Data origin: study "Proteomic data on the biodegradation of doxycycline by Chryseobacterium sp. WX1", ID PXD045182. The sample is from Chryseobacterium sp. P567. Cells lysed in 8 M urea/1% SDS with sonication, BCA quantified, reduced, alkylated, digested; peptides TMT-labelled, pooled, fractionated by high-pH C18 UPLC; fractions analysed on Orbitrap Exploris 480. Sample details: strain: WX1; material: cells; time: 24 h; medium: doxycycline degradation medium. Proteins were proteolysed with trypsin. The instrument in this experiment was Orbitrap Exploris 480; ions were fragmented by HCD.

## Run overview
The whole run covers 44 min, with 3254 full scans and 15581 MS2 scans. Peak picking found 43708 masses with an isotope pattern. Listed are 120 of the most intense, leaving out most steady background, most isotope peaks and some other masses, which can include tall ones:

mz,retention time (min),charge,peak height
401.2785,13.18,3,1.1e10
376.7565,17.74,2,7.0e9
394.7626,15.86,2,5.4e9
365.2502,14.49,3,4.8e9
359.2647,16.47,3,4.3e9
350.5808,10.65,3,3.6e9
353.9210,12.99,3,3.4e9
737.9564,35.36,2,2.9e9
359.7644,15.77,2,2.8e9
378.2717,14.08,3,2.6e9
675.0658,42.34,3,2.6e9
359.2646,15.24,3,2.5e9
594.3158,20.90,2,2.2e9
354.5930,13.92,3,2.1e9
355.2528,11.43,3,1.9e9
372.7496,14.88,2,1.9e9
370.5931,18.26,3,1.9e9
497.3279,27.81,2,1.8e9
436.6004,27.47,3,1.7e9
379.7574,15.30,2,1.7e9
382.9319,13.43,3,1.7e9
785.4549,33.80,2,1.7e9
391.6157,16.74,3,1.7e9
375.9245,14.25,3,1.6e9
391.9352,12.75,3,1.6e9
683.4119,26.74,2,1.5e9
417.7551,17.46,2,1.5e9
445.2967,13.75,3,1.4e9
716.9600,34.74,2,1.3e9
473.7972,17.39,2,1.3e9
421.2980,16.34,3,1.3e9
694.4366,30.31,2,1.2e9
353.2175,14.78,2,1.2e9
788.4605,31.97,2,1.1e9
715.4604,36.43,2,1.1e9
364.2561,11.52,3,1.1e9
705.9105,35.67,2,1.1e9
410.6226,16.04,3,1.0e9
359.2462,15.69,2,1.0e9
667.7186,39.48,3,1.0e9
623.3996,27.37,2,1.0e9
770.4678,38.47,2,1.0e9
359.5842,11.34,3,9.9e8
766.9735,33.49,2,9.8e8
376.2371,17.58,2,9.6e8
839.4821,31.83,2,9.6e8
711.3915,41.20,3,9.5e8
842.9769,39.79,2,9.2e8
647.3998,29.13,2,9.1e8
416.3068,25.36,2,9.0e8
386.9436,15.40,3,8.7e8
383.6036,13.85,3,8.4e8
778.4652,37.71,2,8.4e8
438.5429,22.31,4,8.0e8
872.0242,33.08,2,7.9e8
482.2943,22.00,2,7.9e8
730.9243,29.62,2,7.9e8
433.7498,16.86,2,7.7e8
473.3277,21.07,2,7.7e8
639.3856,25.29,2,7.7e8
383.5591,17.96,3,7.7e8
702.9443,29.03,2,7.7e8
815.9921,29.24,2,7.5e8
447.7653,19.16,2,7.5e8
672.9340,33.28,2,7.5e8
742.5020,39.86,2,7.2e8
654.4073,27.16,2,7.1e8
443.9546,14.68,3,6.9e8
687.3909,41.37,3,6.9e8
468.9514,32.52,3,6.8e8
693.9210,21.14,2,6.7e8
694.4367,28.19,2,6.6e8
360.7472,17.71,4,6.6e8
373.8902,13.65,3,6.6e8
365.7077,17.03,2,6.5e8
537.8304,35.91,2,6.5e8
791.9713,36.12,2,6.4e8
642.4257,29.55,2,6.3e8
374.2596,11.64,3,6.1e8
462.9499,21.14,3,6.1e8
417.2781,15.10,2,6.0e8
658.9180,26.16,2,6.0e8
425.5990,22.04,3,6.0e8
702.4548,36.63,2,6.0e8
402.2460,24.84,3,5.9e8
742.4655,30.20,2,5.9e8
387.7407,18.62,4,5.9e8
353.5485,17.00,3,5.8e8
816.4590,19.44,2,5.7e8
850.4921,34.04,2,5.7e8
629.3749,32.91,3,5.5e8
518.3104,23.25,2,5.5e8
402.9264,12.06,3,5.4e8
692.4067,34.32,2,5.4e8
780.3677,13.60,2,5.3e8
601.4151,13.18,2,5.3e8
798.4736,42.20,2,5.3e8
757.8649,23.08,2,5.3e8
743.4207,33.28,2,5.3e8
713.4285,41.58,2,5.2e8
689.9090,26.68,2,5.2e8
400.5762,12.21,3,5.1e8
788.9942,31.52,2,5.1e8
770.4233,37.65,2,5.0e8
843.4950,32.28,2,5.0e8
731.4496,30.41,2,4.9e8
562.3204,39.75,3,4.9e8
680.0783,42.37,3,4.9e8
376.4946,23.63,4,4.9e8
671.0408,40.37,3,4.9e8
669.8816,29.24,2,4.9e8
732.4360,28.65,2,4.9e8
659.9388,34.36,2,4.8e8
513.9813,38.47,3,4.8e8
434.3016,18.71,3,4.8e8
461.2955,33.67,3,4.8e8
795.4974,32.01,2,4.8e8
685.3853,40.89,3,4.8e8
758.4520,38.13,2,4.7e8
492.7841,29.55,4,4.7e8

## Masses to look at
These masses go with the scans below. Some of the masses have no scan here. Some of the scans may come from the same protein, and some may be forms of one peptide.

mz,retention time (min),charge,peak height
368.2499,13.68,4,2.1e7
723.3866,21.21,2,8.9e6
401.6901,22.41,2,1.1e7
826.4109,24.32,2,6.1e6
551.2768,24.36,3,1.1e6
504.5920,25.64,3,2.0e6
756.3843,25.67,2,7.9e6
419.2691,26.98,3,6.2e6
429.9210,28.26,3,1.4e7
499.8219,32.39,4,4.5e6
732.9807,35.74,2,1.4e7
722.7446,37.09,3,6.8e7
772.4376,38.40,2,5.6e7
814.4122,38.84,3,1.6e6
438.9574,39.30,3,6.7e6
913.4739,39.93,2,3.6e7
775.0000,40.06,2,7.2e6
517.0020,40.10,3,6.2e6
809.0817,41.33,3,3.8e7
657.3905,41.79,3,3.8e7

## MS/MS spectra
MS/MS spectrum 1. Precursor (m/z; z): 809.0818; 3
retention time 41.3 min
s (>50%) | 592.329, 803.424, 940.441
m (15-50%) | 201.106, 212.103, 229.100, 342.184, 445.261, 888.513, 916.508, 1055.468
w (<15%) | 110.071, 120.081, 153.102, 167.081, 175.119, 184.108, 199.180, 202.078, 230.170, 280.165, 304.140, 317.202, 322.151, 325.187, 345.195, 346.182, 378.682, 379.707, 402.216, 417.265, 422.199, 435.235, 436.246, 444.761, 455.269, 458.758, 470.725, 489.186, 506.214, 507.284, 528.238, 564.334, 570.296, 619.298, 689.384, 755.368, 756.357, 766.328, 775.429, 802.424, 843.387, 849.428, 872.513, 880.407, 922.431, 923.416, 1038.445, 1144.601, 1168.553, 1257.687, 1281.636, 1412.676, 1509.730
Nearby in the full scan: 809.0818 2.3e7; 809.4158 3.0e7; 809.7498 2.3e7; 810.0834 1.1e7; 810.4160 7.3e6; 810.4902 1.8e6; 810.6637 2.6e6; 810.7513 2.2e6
Sequence: [+229.1629]-SQFPNIPMLIDPSHIC[+57.0215]GNR, 99%
Source protein: chorismate mutase (EU348_21155, A0A411DT62, Chryseobacterium indologenes)
Peak identities: 110.071 -> imm(H); 120.081 -> imm(F); 175.119 -> y(1); 184.108 -> int(PN-CO); 201.106 -> int(PM-CO); 212.103 -> int(PN); 229.100 -> int(PM); 230.170 -> whole tag; 304.140 -> int(PSH-H2O); 317.202 -> b(1); 322.151 -> int(PSH); 325.187 -> int(PNI); 342.184 -> int(IPM); 346.182 -> y(3); 378.682 -> y(6)²⁺; 417.265 -> a(2); 422.199 -> y(7)²⁺; 435.235 -> int(PSHI); 445.261 -> b(2); 455.269 -> int(IPML); 470.725 -> y(8)²⁺; 489.186 -> y(4)-NH3; 506.214 -> y(4); 528.238 -> y(9)²⁺; 564.334 -> a(3); 570.296 -> int(PMLID); 592.329 -> b(3); 619.298 -> y(5); 689.384 -> b(4); 755.368 -> y(13)²⁺; 756.357 -> y(6); 775.429 -> a(5); 803.424 -> b(5); 843.387 -> y(7); 888.513 -> a(6); 916.508 -> b(6); 922.431 -> y(8)-H2O; 923.416 -> y(8)-NH3; 940.441 -> y(8); 1038.445 -> y(9)-NH3; 1055.468 -> y(9); 1144.601 -> b(8); 1168.553 -> y(10); 1257.687 -> b(9); 1281.636 -> y(11); 1412.676 -> y(12); 1509.730 -> y(13)

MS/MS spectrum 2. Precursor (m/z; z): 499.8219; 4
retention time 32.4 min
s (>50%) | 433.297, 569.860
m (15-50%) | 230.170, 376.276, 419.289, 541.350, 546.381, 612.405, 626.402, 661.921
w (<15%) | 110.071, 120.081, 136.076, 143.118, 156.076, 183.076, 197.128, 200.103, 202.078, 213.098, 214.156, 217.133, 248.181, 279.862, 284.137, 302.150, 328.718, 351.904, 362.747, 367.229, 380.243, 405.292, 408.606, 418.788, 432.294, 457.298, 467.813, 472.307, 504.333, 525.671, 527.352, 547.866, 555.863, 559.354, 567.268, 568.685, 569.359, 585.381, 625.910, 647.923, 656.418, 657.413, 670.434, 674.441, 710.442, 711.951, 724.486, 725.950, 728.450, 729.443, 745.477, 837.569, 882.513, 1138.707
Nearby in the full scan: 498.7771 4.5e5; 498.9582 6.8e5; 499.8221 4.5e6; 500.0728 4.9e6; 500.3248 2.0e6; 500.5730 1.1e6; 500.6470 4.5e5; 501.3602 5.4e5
Sequence: [+229.1629]-HK[+229.1629]LPFGIAQIGK[+229.1629], 99%
Source protein: Glycine--tRNA ligase (glyQS, A0A1Z3W6S5, Chryseobacterium indologenes)
Peak identities: 110.071 -> imm(H); 120.081 -> imm(F); 200.103 -> int(AQ); 230.170 -> whole tag; 279.862 -> b(3)³⁺; 302.150 -> int(PFG); 362.747 -> b(2)²⁺; 367.229 -> b(1); 376.276 -> y(1); 380.243 -> b(6)³⁺; 419.289 -> b(3)²⁺; 433.297 -> y(2); 467.813 -> b(4)²⁺; 541.350 -> b(5)²⁺; 546.381 -> y(3); 569.860 -> b(6)²⁺; 626.402 -> b(7)²⁺; 657.413 -> y(4)-NH3; 661.921 -> b(8)²⁺; 674.441 -> y(4); 724.486 -> b(2); 725.950 -> b(9)²⁺; 728.450 -> y(5)-NH3; 745.477 -> y(5); 837.569 -> b(3); 1138.707 -> b(6)

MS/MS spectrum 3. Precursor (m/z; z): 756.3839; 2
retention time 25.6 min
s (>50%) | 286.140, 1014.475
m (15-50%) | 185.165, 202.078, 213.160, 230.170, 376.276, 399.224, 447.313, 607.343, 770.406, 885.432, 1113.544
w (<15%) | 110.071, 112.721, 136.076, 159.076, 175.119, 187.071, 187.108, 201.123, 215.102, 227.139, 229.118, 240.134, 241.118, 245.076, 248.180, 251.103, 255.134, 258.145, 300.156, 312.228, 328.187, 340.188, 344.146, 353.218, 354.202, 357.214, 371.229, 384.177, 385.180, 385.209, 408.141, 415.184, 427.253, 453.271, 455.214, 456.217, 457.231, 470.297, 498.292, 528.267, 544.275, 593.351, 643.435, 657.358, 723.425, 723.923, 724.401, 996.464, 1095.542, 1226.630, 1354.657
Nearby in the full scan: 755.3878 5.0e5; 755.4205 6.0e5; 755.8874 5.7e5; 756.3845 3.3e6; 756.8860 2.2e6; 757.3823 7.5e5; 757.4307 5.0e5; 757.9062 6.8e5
Sequence: ADVLVEDYC[+57.0215]AK[+229.1629], 99%
Source protein: Glycine--tRNA ligase (glyQS, A0A1Z3W6S5, Chryseobacterium indologenes)
Peak identities: 136.076 -> imm(Y); 159.076 -> a(2); 185.165 -> int(VL-CO); 187.071 -> b(2); 187.108 -> int(DV-CO); 201.123 -> int(VE-CO); 213.160 -> int(VL); 215.102 -> int(DV); 229.118 -> int(VE); 230.170 -> whole tag; 245.076 -> int(ED); 258.145 -> a(3); 286.140 -> b(3); 312.228 -> int(VLV); 328.187 -> int(DVL); 344.146 -> int(VED); 371.229 -> a(4); 376.276 -> y(1); 399.224 -> b(4); 408.141 -> int(EDY); 427.253 -> int(DVLV); 447.313 -> y(2); 457.231 -> int(LVED); 470.297 -> a(5); 498.292 -> b(5); 607.343 -> y(3); 770.406 -> y(4); 885.432 -> y(5); 996.464 -> y(6)-H2O; 1014.475 -> y(6); 1095.542 -> y(7)-H2O; 1113.544 -> y(7); 1226.630 -> y(8)

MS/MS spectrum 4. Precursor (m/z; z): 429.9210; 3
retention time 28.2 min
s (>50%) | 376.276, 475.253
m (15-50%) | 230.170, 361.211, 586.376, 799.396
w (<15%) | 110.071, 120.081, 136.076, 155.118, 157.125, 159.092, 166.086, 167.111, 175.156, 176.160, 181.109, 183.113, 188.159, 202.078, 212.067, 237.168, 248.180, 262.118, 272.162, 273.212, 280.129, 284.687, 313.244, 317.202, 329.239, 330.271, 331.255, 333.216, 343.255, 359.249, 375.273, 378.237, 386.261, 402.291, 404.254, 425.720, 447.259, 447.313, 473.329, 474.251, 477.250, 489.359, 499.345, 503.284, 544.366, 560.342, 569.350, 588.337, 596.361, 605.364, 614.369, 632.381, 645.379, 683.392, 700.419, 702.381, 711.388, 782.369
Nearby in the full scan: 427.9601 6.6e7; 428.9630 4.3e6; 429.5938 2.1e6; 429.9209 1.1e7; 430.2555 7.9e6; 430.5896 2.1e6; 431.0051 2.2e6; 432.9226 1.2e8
Sequence: [+229.1629]-MNLND[-18.0106]LK[+229.1629], 90%
Source protein: chorismate mutase (EU348_21155, A0A411DT62, Chryseobacterium indologenes)
Peak identities: 212.067 -> int(ND[-18.0106]); 230.170 -> whole tag; 284.687 -> y(3)-H2O²⁺; 333.216 -> a(1); 359.249 -> y(1)-NH3; 361.211 -> b(1); 376.276 -> y(1); 447.259 -> a(2); 475.253 -> b(2); 489.359 -> y(2); 560.342 -> a(3); 569.350 -> y(3)-NH3; 586.376 -> y(3); 588.337 -> b(3); 683.392 -> y(4)-NH3; 700.419 -> y(4); 702.381 -> b(4); 782.369 -> b(5)-NH3; 799.396 -> b(5)

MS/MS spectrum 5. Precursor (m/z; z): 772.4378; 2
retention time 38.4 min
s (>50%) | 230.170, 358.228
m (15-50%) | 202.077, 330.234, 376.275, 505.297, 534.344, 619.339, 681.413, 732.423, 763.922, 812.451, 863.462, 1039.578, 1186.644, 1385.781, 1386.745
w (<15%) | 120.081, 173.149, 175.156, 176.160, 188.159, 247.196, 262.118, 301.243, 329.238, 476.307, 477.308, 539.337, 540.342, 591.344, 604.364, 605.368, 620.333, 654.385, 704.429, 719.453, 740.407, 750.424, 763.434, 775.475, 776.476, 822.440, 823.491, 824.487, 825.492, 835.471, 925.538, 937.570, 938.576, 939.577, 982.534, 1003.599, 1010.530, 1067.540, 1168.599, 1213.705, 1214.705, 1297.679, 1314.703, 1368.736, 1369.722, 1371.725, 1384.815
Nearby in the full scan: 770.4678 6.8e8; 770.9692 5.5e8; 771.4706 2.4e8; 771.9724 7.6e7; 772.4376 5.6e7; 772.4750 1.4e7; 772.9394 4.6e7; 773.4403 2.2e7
Sequence: [+229.1629]-QFNLMFGTK[+229.1629], 99%
Source protein: Glycine--tRNA ligase (glyQS, A0A1Z3W6S5, Chryseobacterium indologenes)
Peak identities: 120.081 -> imm(F); 230.170 -> whole tag; 262.118 -> int(FN); 330.234 -> a(1); 358.228 -> b(1); 376.275 -> y(1); 505.297 -> b(2); 534.344 -> y(3); 591.344 -> a(3); 619.339 -> b(3); 681.413 -> y(4); 704.429 -> a(4); 732.423 -> b(4); 763.434 -> precursor-H2O²⁺; 763.922 -> precursor-NH3²⁺; 812.451 -> y(5); 835.471 -> a(5); 863.462 -> b(5); 925.538 -> y(6); 982.534 -> a(6); 1010.530 -> b(6); 1039.578 -> y(7); 1168.599 -> b(8); 1186.644 -> y(8)

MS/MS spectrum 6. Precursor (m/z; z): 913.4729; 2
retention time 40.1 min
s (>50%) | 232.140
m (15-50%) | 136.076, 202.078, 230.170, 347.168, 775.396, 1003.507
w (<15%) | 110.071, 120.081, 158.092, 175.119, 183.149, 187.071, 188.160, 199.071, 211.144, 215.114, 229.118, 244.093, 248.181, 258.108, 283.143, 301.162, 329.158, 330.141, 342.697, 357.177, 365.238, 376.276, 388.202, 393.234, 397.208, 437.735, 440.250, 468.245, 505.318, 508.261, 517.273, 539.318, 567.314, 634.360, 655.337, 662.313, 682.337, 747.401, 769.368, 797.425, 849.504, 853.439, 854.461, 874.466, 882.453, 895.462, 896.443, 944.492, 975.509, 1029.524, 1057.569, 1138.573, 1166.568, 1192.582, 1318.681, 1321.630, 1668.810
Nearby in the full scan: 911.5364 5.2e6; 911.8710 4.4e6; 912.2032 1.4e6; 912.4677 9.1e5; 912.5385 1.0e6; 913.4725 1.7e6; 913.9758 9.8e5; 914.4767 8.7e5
Sequence: [+229.1629]-YDFNLFYEEK[+229.1629], 99%
Source protein: Glycine--tRNA ligase (glyQS, A0A1Z3W6S5, Chryseobacterium indologenes)
Peak identities: 120.081 -> imm(F); 136.076 -> imm(Y); 230.170 -> whole tag; 365.238 -> a(1); 376.276 -> y(1); 393.234 -> b(1); 505.318 -> y(2); 508.261 -> b(2); 634.360 -> y(3); 655.337 -> b(3); 769.368 -> b(4); 797.425 -> y(4); 854.461 -> a(5); 882.453 -> b(5); 944.492 -> y(5); 1029.524 -> b(6); 1057.569 -> y(6); 1192.582 -> b(7); 1318.681 -> y(8); 1321.630 -> b(8)

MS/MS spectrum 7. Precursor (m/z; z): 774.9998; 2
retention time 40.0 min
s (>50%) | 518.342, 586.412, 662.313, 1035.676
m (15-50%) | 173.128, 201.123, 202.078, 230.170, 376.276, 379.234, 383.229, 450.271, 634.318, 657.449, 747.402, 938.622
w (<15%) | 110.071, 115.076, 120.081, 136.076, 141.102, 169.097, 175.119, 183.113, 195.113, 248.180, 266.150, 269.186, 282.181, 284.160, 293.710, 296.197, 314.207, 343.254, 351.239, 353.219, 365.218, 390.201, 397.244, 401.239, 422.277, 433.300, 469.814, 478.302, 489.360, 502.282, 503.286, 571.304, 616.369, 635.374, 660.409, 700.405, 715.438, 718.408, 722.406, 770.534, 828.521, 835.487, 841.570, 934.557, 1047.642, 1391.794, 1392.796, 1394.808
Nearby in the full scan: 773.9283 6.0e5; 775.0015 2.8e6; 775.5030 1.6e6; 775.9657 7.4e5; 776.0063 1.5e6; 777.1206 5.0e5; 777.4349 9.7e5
Sequence: TVLSLPPALAPIK[+229.1629], 99%
Source protein: Glycine--tRNA ligase (glyQS, A0A1Z3W6S5, Chryseobacterium indologenes)
Peak identities: 141.102 -> int(PA-CO); 169.097 -> int(PA); 173.128 -> a(2); 183.113 -> b(2)-H2O; 195.113 -> int(PP); 201.123 -> b(2); 230.170 -> whole tag; 266.150 -> int(PPA); 282.181 -> int(PAL); 296.197 -> b(3)-H2O; 314.207 -> b(3); 353.219 -> int(PALA); 376.276 -> y(1); 379.234 -> int(LPPA); 383.229 -> b(4)-H2O; 401.239 -> b(4); 450.271 -> int(PPALA); 469.814 -> y(7)²⁺; 489.360 -> y(2); 518.342 -> y(8)²⁺; 586.412 -> y(3); 657.449 -> y(4); 770.534 -> y(5); 841.570 -> y(6); 938.622 -> y(7); 1035.676 -> y(8)

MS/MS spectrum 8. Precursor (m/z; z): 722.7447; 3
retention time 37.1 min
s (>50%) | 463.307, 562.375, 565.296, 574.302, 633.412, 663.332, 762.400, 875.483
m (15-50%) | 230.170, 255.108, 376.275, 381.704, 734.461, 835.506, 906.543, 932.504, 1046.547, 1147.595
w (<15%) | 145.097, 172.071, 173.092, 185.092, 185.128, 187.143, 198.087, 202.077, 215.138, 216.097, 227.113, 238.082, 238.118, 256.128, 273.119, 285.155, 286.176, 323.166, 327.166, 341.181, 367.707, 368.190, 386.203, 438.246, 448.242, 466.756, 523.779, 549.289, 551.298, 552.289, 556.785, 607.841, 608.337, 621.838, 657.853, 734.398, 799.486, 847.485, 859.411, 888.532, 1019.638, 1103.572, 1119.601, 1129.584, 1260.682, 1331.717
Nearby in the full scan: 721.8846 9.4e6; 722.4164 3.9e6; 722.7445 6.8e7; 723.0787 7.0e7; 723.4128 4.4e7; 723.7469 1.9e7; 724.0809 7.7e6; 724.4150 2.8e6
Sequence: [+229.1629]-SMTNVLGNTLATTAVSK[+229.1629], 99%
Source protein: Cation:dicarboxylase symporter family transporter (EU348_04805, A0A411DJG8, Chryseobacterium indologenes)
Peak identities: 145.097 -> int(AT-CO); 172.071 -> int(GN); 173.092 -> int(AT); 185.128 -> int(LA); 187.143 -> int(TL-CO); 198.087 -> int(TN-H2O); 215.138 -> int(TL); 216.097 -> int(TN); 230.170 -> whole tag; 255.108 -> int(GNT-H2O); 273.119 -> int(GNT); 285.155 -> int(LGN); 286.176 -> int(TLA); 376.275 -> y(1); 386.203 -> int(LGNT); 448.242 -> b(2); 463.307 -> y(2); 549.289 -> b(3); 562.375 -> y(3); 633.412 -> y(4); 663.332 -> b(4); 734.461 -> y(5); 762.400 -> b(5); 835.506 -> y(6); 847.485 -> a(6); 875.483 -> b(6); 888.532 -> y(7)-H2O; 906.543 -> y(7); 932.504 -> b(7); 1046.547 -> b(8); 1119.601 -> a(9); 1129.584 -> b(9)-H2O; 1147.595 -> b(9); 1260.682 -> b(10); 1331.717 -> b(11)

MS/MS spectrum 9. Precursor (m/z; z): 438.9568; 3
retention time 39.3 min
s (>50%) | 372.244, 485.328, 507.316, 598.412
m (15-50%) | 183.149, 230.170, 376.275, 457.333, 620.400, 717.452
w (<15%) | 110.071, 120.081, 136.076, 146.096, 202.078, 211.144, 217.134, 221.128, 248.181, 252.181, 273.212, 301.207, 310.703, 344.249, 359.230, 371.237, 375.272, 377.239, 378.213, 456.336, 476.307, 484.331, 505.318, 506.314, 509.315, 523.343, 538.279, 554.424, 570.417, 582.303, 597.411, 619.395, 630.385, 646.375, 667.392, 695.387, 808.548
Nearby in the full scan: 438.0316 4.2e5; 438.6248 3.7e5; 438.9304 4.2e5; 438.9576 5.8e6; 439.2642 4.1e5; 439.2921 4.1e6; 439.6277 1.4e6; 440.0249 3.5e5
Sequence: [+229.1629]-AAILPLMK[+229.1629], 99%
Source protein: Glycine--tRNA ligase (glyQS, A0A1Z3W6S5, Chryseobacterium indologenes)
Peak identities: 183.149 -> int(LP-CO); 211.144 -> int(LP); 230.170 -> whole tag; 273.212 -> a(1); 301.207 -> b(1); 310.703 -> y(3)²⁺; 344.249 -> a(2); 359.230 -> y(4)²⁺; 372.244 -> b(2); 376.275 -> y(1); 457.333 -> a(3); 485.328 -> b(3); 507.316 -> y(2); 570.417 -> a(4); 598.412 -> b(4); 620.400 -> y(3); 717.452 -> y(4); 808.548 -> b(6)

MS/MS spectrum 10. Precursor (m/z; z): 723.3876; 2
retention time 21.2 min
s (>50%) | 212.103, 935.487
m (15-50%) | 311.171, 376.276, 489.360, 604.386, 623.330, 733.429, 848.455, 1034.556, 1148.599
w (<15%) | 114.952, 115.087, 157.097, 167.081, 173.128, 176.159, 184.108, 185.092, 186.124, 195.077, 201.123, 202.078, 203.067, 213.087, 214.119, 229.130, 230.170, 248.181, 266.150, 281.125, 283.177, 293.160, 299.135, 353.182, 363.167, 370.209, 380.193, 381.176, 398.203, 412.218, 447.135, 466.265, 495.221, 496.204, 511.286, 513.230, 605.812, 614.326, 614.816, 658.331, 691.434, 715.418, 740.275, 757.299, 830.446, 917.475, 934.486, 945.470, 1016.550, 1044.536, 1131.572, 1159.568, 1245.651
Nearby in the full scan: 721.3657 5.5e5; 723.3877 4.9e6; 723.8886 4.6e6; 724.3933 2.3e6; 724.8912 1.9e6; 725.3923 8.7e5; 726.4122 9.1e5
Sequence: ISPNVSDEDLK[+229.1629], 99%
Source protein: DUF177 domain-containing protein (EU348_01780, A0A411DI49, Chryseobacterium indologenes)
Peak identities: 157.097 -> int(SP-CO); 167.081 -> int(SP-H2O); 173.128 -> a(2); 184.108 -> int(PN-CO); 185.092 -> int(SP); 186.124 -> int(NV-CO); 201.123 -> b(2); 203.067 -> int(SD); 212.103 -> int(PN); 214.119 -> int(NV); 230.170 -> whole tag; 281.125 -> int(SPN-H2O); 299.135 -> int(SPN); 311.171 -> int(PNV); 376.276 -> y(1); 398.203 -> int(SPNV); 412.218 -> b(4); 447.135 -> int(SDED); 489.360 -> y(2); 511.286 -> b(5); 513.230 -> int(PNVSD); 604.386 -> y(3); 614.326 -> y(9)-H2O²⁺; 614.816 -> y(9)-NH3²⁺; 623.330 -> y(9)²⁺; 658.331 -> y(10)-NH3²⁺; 715.418 -> y(4)-H2O; 733.429 -> y(4); 830.446 -> y(5)-H2O; 848.455 -> y(5); 917.475 -> y(6)-H2O; 935.487 -> y(6); 1016.550 -> y(7)-H2O; 1034.556 -> y(7); 1131.572 -> y(8)-NH3; 1148.599 -> y(8); 1245.651 -> y(9)

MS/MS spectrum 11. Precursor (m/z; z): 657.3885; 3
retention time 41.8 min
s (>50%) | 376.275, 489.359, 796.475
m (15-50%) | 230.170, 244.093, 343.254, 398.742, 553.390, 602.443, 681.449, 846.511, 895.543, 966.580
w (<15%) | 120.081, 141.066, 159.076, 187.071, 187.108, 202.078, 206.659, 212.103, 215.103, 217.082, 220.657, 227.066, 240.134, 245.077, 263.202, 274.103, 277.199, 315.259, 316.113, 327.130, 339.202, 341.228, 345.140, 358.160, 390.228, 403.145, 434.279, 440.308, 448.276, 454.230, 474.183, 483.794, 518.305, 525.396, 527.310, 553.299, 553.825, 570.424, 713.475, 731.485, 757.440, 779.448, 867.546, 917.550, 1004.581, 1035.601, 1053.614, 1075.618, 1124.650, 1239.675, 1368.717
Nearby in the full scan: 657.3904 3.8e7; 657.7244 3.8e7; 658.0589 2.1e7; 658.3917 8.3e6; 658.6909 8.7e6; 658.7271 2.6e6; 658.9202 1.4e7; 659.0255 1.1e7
Sequence: [+229.1629]-LPIQDVASADELLK[+229.1629], 99%
Source protein: Cation:dicarboxylase symporter family transporter (EU348_04805, A0A411DJG8, Chryseobacterium indologenes)
Peak identities: 141.066 -> int(AS-H2O); 159.076 -> int(AS); 187.071 -> int(AD); 187.108 -> int(DV-CO); 215.103 -> int(DV); 217.082 -> int(DE-CO); 227.066 -> int(DE-H2O); 230.170 -> whole tag; 244.093 -> int(QD); 245.077 -> int(DE); 274.103 -> int(SAD); 315.259 -> a(1); 316.113 -> int(ADE); 339.202 -> int(PIQ); 343.254 -> b(1); 345.140 -> int(ASAD); 358.160 -> int(DEL); 376.275 -> y(1); 403.145 -> int(SADE); 440.308 -> b(2); 454.230 -> int(PIQD); 489.359 -> y(2); 525.396 -> a(3); 553.299 -> int(PIQDV); 553.390 -> b(3); 602.443 -> y(3); 681.449 -> b(4); 713.475 -> y(4)-H2O; 731.485 -> y(4); 779.448 -> b(5)-NH3; 796.475 -> b(5); 846.511 -> y(5); 867.546 -> a(6); 895.543 -> b(6); 917.550 -> y(6); 966.580 -> b(7); 1004.581 -> y(7); 1035.601 -> b(8)-H2O; 1053.614 -> b(8); 1075.618 -> y(8); 1124.650 -> b(9); 1239.675 -> b(10); 1368.717 -> b(11)

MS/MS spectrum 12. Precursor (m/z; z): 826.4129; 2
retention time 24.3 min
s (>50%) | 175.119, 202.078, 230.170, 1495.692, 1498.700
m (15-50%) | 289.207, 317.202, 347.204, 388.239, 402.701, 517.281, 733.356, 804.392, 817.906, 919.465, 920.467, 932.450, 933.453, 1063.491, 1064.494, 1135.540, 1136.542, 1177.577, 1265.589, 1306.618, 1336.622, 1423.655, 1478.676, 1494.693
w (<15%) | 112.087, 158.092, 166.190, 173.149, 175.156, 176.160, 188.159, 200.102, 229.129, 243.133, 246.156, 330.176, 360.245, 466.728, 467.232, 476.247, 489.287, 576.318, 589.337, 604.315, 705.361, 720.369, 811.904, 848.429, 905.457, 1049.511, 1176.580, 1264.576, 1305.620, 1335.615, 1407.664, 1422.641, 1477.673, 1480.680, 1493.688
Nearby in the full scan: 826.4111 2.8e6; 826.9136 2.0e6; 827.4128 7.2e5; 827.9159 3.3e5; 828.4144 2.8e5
Sequence: [+229.1629]-SAESEAQMLETAR, 99%
Source protein: chorismate mutase (EU348_21155, A0A411DT62, Chryseobacterium indologenes)
Peak identities: 112.087 -> imm(R-NH3); 158.092 -> y(1)-NH3; 175.119 -> y(1); 200.102 -> int(AQ); 229.129 -> y(2)-NH3; 230.170 -> whole tag; 243.133 -> int(LE); 246.156 -> y(2); 289.207 -> a(1); 317.202 -> b(1); 330.176 -> y(3)-NH3; 347.204 -> y(3); 360.245 -> a(2); 388.239 -> b(2); 476.247 -> y(4); 489.287 -> a(3); 517.281 -> b(3); 576.318 -> a(4); 604.315 -> b(4); 705.361 -> a(5); 720.369 -> y(6); 733.356 -> b(5); 804.392 -> b(6); 848.429 -> y(7); 919.465 -> y(8); 920.467 -> y(8) iso1; 932.450 -> b(7); 933.453 -> b(7) iso1; 1063.491 -> b(8); 1064.494 -> b(8) iso1; 1135.540 -> y(10); 1176.580 -> b(9); 1264.576 -> y(11); 1305.620 -> b(10); 1335.615 -> y(12)

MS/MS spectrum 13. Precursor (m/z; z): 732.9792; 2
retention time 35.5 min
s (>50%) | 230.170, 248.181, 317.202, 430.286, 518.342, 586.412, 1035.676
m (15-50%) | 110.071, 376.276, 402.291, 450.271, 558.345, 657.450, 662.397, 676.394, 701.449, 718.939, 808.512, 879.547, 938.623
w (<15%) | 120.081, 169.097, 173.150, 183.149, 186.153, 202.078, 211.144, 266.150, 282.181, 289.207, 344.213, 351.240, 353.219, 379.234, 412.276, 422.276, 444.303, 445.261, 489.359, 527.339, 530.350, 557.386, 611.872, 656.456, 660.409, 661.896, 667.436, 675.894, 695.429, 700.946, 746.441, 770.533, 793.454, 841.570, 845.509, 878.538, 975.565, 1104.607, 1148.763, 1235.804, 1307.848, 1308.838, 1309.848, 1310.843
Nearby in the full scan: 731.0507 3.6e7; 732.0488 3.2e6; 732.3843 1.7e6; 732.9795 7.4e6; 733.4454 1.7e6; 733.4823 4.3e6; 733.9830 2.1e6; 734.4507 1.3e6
Compared with scan 7, the neutral mass is about 84.04 Da lighter. Recurring here: that scan's y(2), y(3), y(4), y(5), y(6), y(7), y(8) and y(8)²⁺. Shifted by that mass: that scan's b(4) to 317.202 (b(1) here).
Sequence: [+229.1629]-SLPPALAPIK[+229.1629], 99%
Source protein: Glycine--tRNA ligase (glyQS, A0A1Z3W6S5, Chryseobacterium indologenes)
Peak identities: 169.097 -> int(PA); 183.149 -> int(LP-CO); 211.144 -> int(LP); 230.170 -> whole tag; 266.150 -> int(PPA); 282.181 -> int(PAL); 289.207 -> a(1); 317.202 -> b(1); 353.219 -> int(PALA); 376.276 -> y(1); 379.234 -> int(LPPA); 402.291 -> a(2); 412.276 -> b(2)-H2O; 430.286 -> b(2); 450.271 -> int(PPALA); 489.359 -> y(2); 518.342 -> y(8)²⁺; 527.339 -> b(3); 586.412 -> y(3); 657.450 -> y(4); 667.436 -> a(5); 695.429 -> b(5); 770.533 -> y(5); 808.512 -> b(6); 841.570 -> y(6); 879.547 -> b(7); 938.623 -> y(7); 1035.676 -> y(8); 1148.763 -> y(9)

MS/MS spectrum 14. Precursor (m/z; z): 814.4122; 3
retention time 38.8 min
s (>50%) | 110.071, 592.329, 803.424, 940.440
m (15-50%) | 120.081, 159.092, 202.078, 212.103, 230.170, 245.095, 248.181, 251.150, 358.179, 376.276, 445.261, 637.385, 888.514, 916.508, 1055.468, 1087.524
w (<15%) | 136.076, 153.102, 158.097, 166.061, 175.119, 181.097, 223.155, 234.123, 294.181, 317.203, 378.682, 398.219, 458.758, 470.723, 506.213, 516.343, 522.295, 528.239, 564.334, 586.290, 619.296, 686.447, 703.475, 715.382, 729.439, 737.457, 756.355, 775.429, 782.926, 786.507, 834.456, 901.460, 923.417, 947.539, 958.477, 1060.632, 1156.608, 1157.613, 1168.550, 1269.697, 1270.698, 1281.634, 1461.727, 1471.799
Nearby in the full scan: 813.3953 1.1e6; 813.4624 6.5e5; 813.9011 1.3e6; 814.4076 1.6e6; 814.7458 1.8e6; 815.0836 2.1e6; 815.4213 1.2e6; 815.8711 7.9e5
Compared with scan 1, the neutral mass is about 15.99 Da heavier. Shared peaks include that scan's y(6), y(6)²⁺, y(8), y(8)²⁺, y(9), y(9)²⁺, y(10) and y(11).
Sequence: [+229.1629]-SQFPNIPM[+15.9949]LIDPSHIC[+57.0215]GNR, 99%
Source protein: chorismate mutase (EU348_21155, A0A411DT62, Chryseobacterium indologenes)
Peak identities: 110.071 -> imm(H); 120.081 -> imm(F); 175.119 -> y(1); 212.103 -> int(PN); 223.155 -> int(HI-CO); 230.170 -> whole tag; 245.095 -> y(4)-NH3²⁺; 251.150 -> int(HI); 317.203 -> b(1); 358.179 -> int(IPM[+15.9949]); 378.682 -> y(6)²⁺; 445.261 -> b(2); 470.723 -> y(8)²⁺; 506.213 -> y(4); 528.239 -> y(9)²⁺; 564.334 -> a(3); 586.290 -> int(PM[+15.9949]LID); 592.329 -> b(3); 619.296 -> y(5); 756.355 -> y(6); 775.429 -> a(5); 803.424 -> b(5); 888.514 -> a(6); 916.508 -> b(6); 923.417 -> y(8)-NH3; 940.440 -> y(8); 1055.468 -> y(9); 1168.550 -> y(10); 1281.634 -> y(11); 1461.727 -> y(13)-CH4SO

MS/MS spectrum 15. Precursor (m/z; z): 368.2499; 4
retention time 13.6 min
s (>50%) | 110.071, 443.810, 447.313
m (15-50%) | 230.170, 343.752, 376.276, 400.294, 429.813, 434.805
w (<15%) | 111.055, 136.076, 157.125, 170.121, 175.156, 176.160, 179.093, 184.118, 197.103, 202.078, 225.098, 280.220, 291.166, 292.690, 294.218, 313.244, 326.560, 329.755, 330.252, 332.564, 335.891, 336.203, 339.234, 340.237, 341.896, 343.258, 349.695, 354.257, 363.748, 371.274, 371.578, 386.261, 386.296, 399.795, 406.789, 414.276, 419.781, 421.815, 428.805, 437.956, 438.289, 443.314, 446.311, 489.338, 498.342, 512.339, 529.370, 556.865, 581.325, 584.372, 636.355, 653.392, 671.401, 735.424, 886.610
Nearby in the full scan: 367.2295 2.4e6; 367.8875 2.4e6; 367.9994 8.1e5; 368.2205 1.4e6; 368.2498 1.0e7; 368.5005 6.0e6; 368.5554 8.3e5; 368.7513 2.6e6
Sequence: [+229.1629]-K[+229.1629]VISHAK[+229.1629], 99%
Source protein: Glycine--tRNA ligase (glyQS, A0A1Z3W6S5, Chryseobacterium indologenes)
Peak identities: 110.071 -> imm(H); 197.103 -> int(SH-CO); 225.098 -> int(SH); 230.170 -> whole tag; 292.690 -> y(3)²⁺; 294.218 -> b(1)²⁺; 336.203 -> y(4)²⁺; 341.896 -> b(5)³⁺; 343.752 -> b(2)²⁺; 363.748 -> precursor-H2O⁴⁺; 376.276 -> y(1); 400.294 -> b(3)²⁺; 434.805 -> b(4)-H2O²⁺; 443.810 -> b(4)²⁺; 447.313 -> y(2); 512.339 -> b(5)²⁺; 584.372 -> y(3); 653.392 -> y(4)-H2O; 671.401 -> y(4); 886.610 -> b(4)

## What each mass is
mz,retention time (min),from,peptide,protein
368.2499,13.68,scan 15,[+229.1629]-K[+229.1629]VISHAK[+229.1629],glyQS
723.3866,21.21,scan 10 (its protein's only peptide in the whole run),ISPNVSDEDLK[+229.1629],DUF177 domain-containing protein (A0A411DI49) (rests on one peptide)
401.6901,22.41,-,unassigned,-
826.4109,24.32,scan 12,[+229.1629]-SAESEAQMLETAR,chorismate mutase (A0A411DT62)
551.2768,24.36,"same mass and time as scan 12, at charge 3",[+229.1629]-SAESEAQMLETAR,chorismate mutase (A0A411DT62)
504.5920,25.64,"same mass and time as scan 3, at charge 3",ADVLVEDYC[+57.0215]AK[+229.1629],glyQS
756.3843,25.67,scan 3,ADVLVEDYC[+57.0215]AK[+229.1629],glyQS
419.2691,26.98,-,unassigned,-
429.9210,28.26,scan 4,[+229.1629]-MNLND[-18.0106]LK[+229.1629],chorismate mutase (A0A411DT62)
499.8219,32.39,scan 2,[+229.1629]-HK[+229.1629]LPFGIAQIGK[+229.1629],glyQS
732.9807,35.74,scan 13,[+229.1629]-SLPPALAPIK[+229.1629],glyQS
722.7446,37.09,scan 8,[+229.1629]-SMTNVLGNTLATTAVSK[+229.1629],Cation:dicarboxylase symporter family transporter (A0A411DJG8)
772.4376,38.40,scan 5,[+229.1629]-QFNLMFGTK[+229.1629],glyQS
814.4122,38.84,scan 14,[+229.1629]-SQFPNIPM[+15.9949]LIDPSHIC[+57.0215]GNR,chorismate mutase (A0A411DT62)
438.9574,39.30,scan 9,[+229.1629]-AAILPLMK[+229.1629],glyQS
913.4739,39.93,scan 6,[+229.1629]-YDFNLFYEEK[+229.1629],glyQS
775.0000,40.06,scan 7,TVLSLPPALAPIK[+229.1629],glyQS
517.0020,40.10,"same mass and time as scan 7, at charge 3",TVLSLPPALAPIK[+229.1629],glyQS
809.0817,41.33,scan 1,[+229.1629]-SQFPNIPMLIDPSHIC[+57.0215]GNR,chorismate mutase (A0A411DT62)
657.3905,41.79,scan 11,[+229.1629]-LPIQDVASADELLK[+229.1629],Cation:dicarboxylase symporter family transporter (A0A411DJG8)

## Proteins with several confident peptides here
- Scans 1, 4, 12 and 14: 3 peptides of chorismate mutase (EU348_21155, A0A411DT62, Chryseobacterium indologenes). These scans cover residues 1-7, 25-37 and 190-208 of its 359 residues.
- Scans 2, 3, 5, 6, 7, 9, 13 and 15: 8 peptides of Glycine--tRNA ligase (glyQS, A0A1Z3W6S5, Chryseobacterium indologenes). These scans cover residues 10-16, 102-112, 194-202, 236-247, 401-421 and 438-447 of its 513 residues.
- Scans 8 and 11: 2 peptides of Cation:dicarboxylase symporter family transporter (EU348_04805, A0A411DJG8, Chryseobacterium indologenes). These scans cover residues 113-126 and 388-404 of its 416 residues.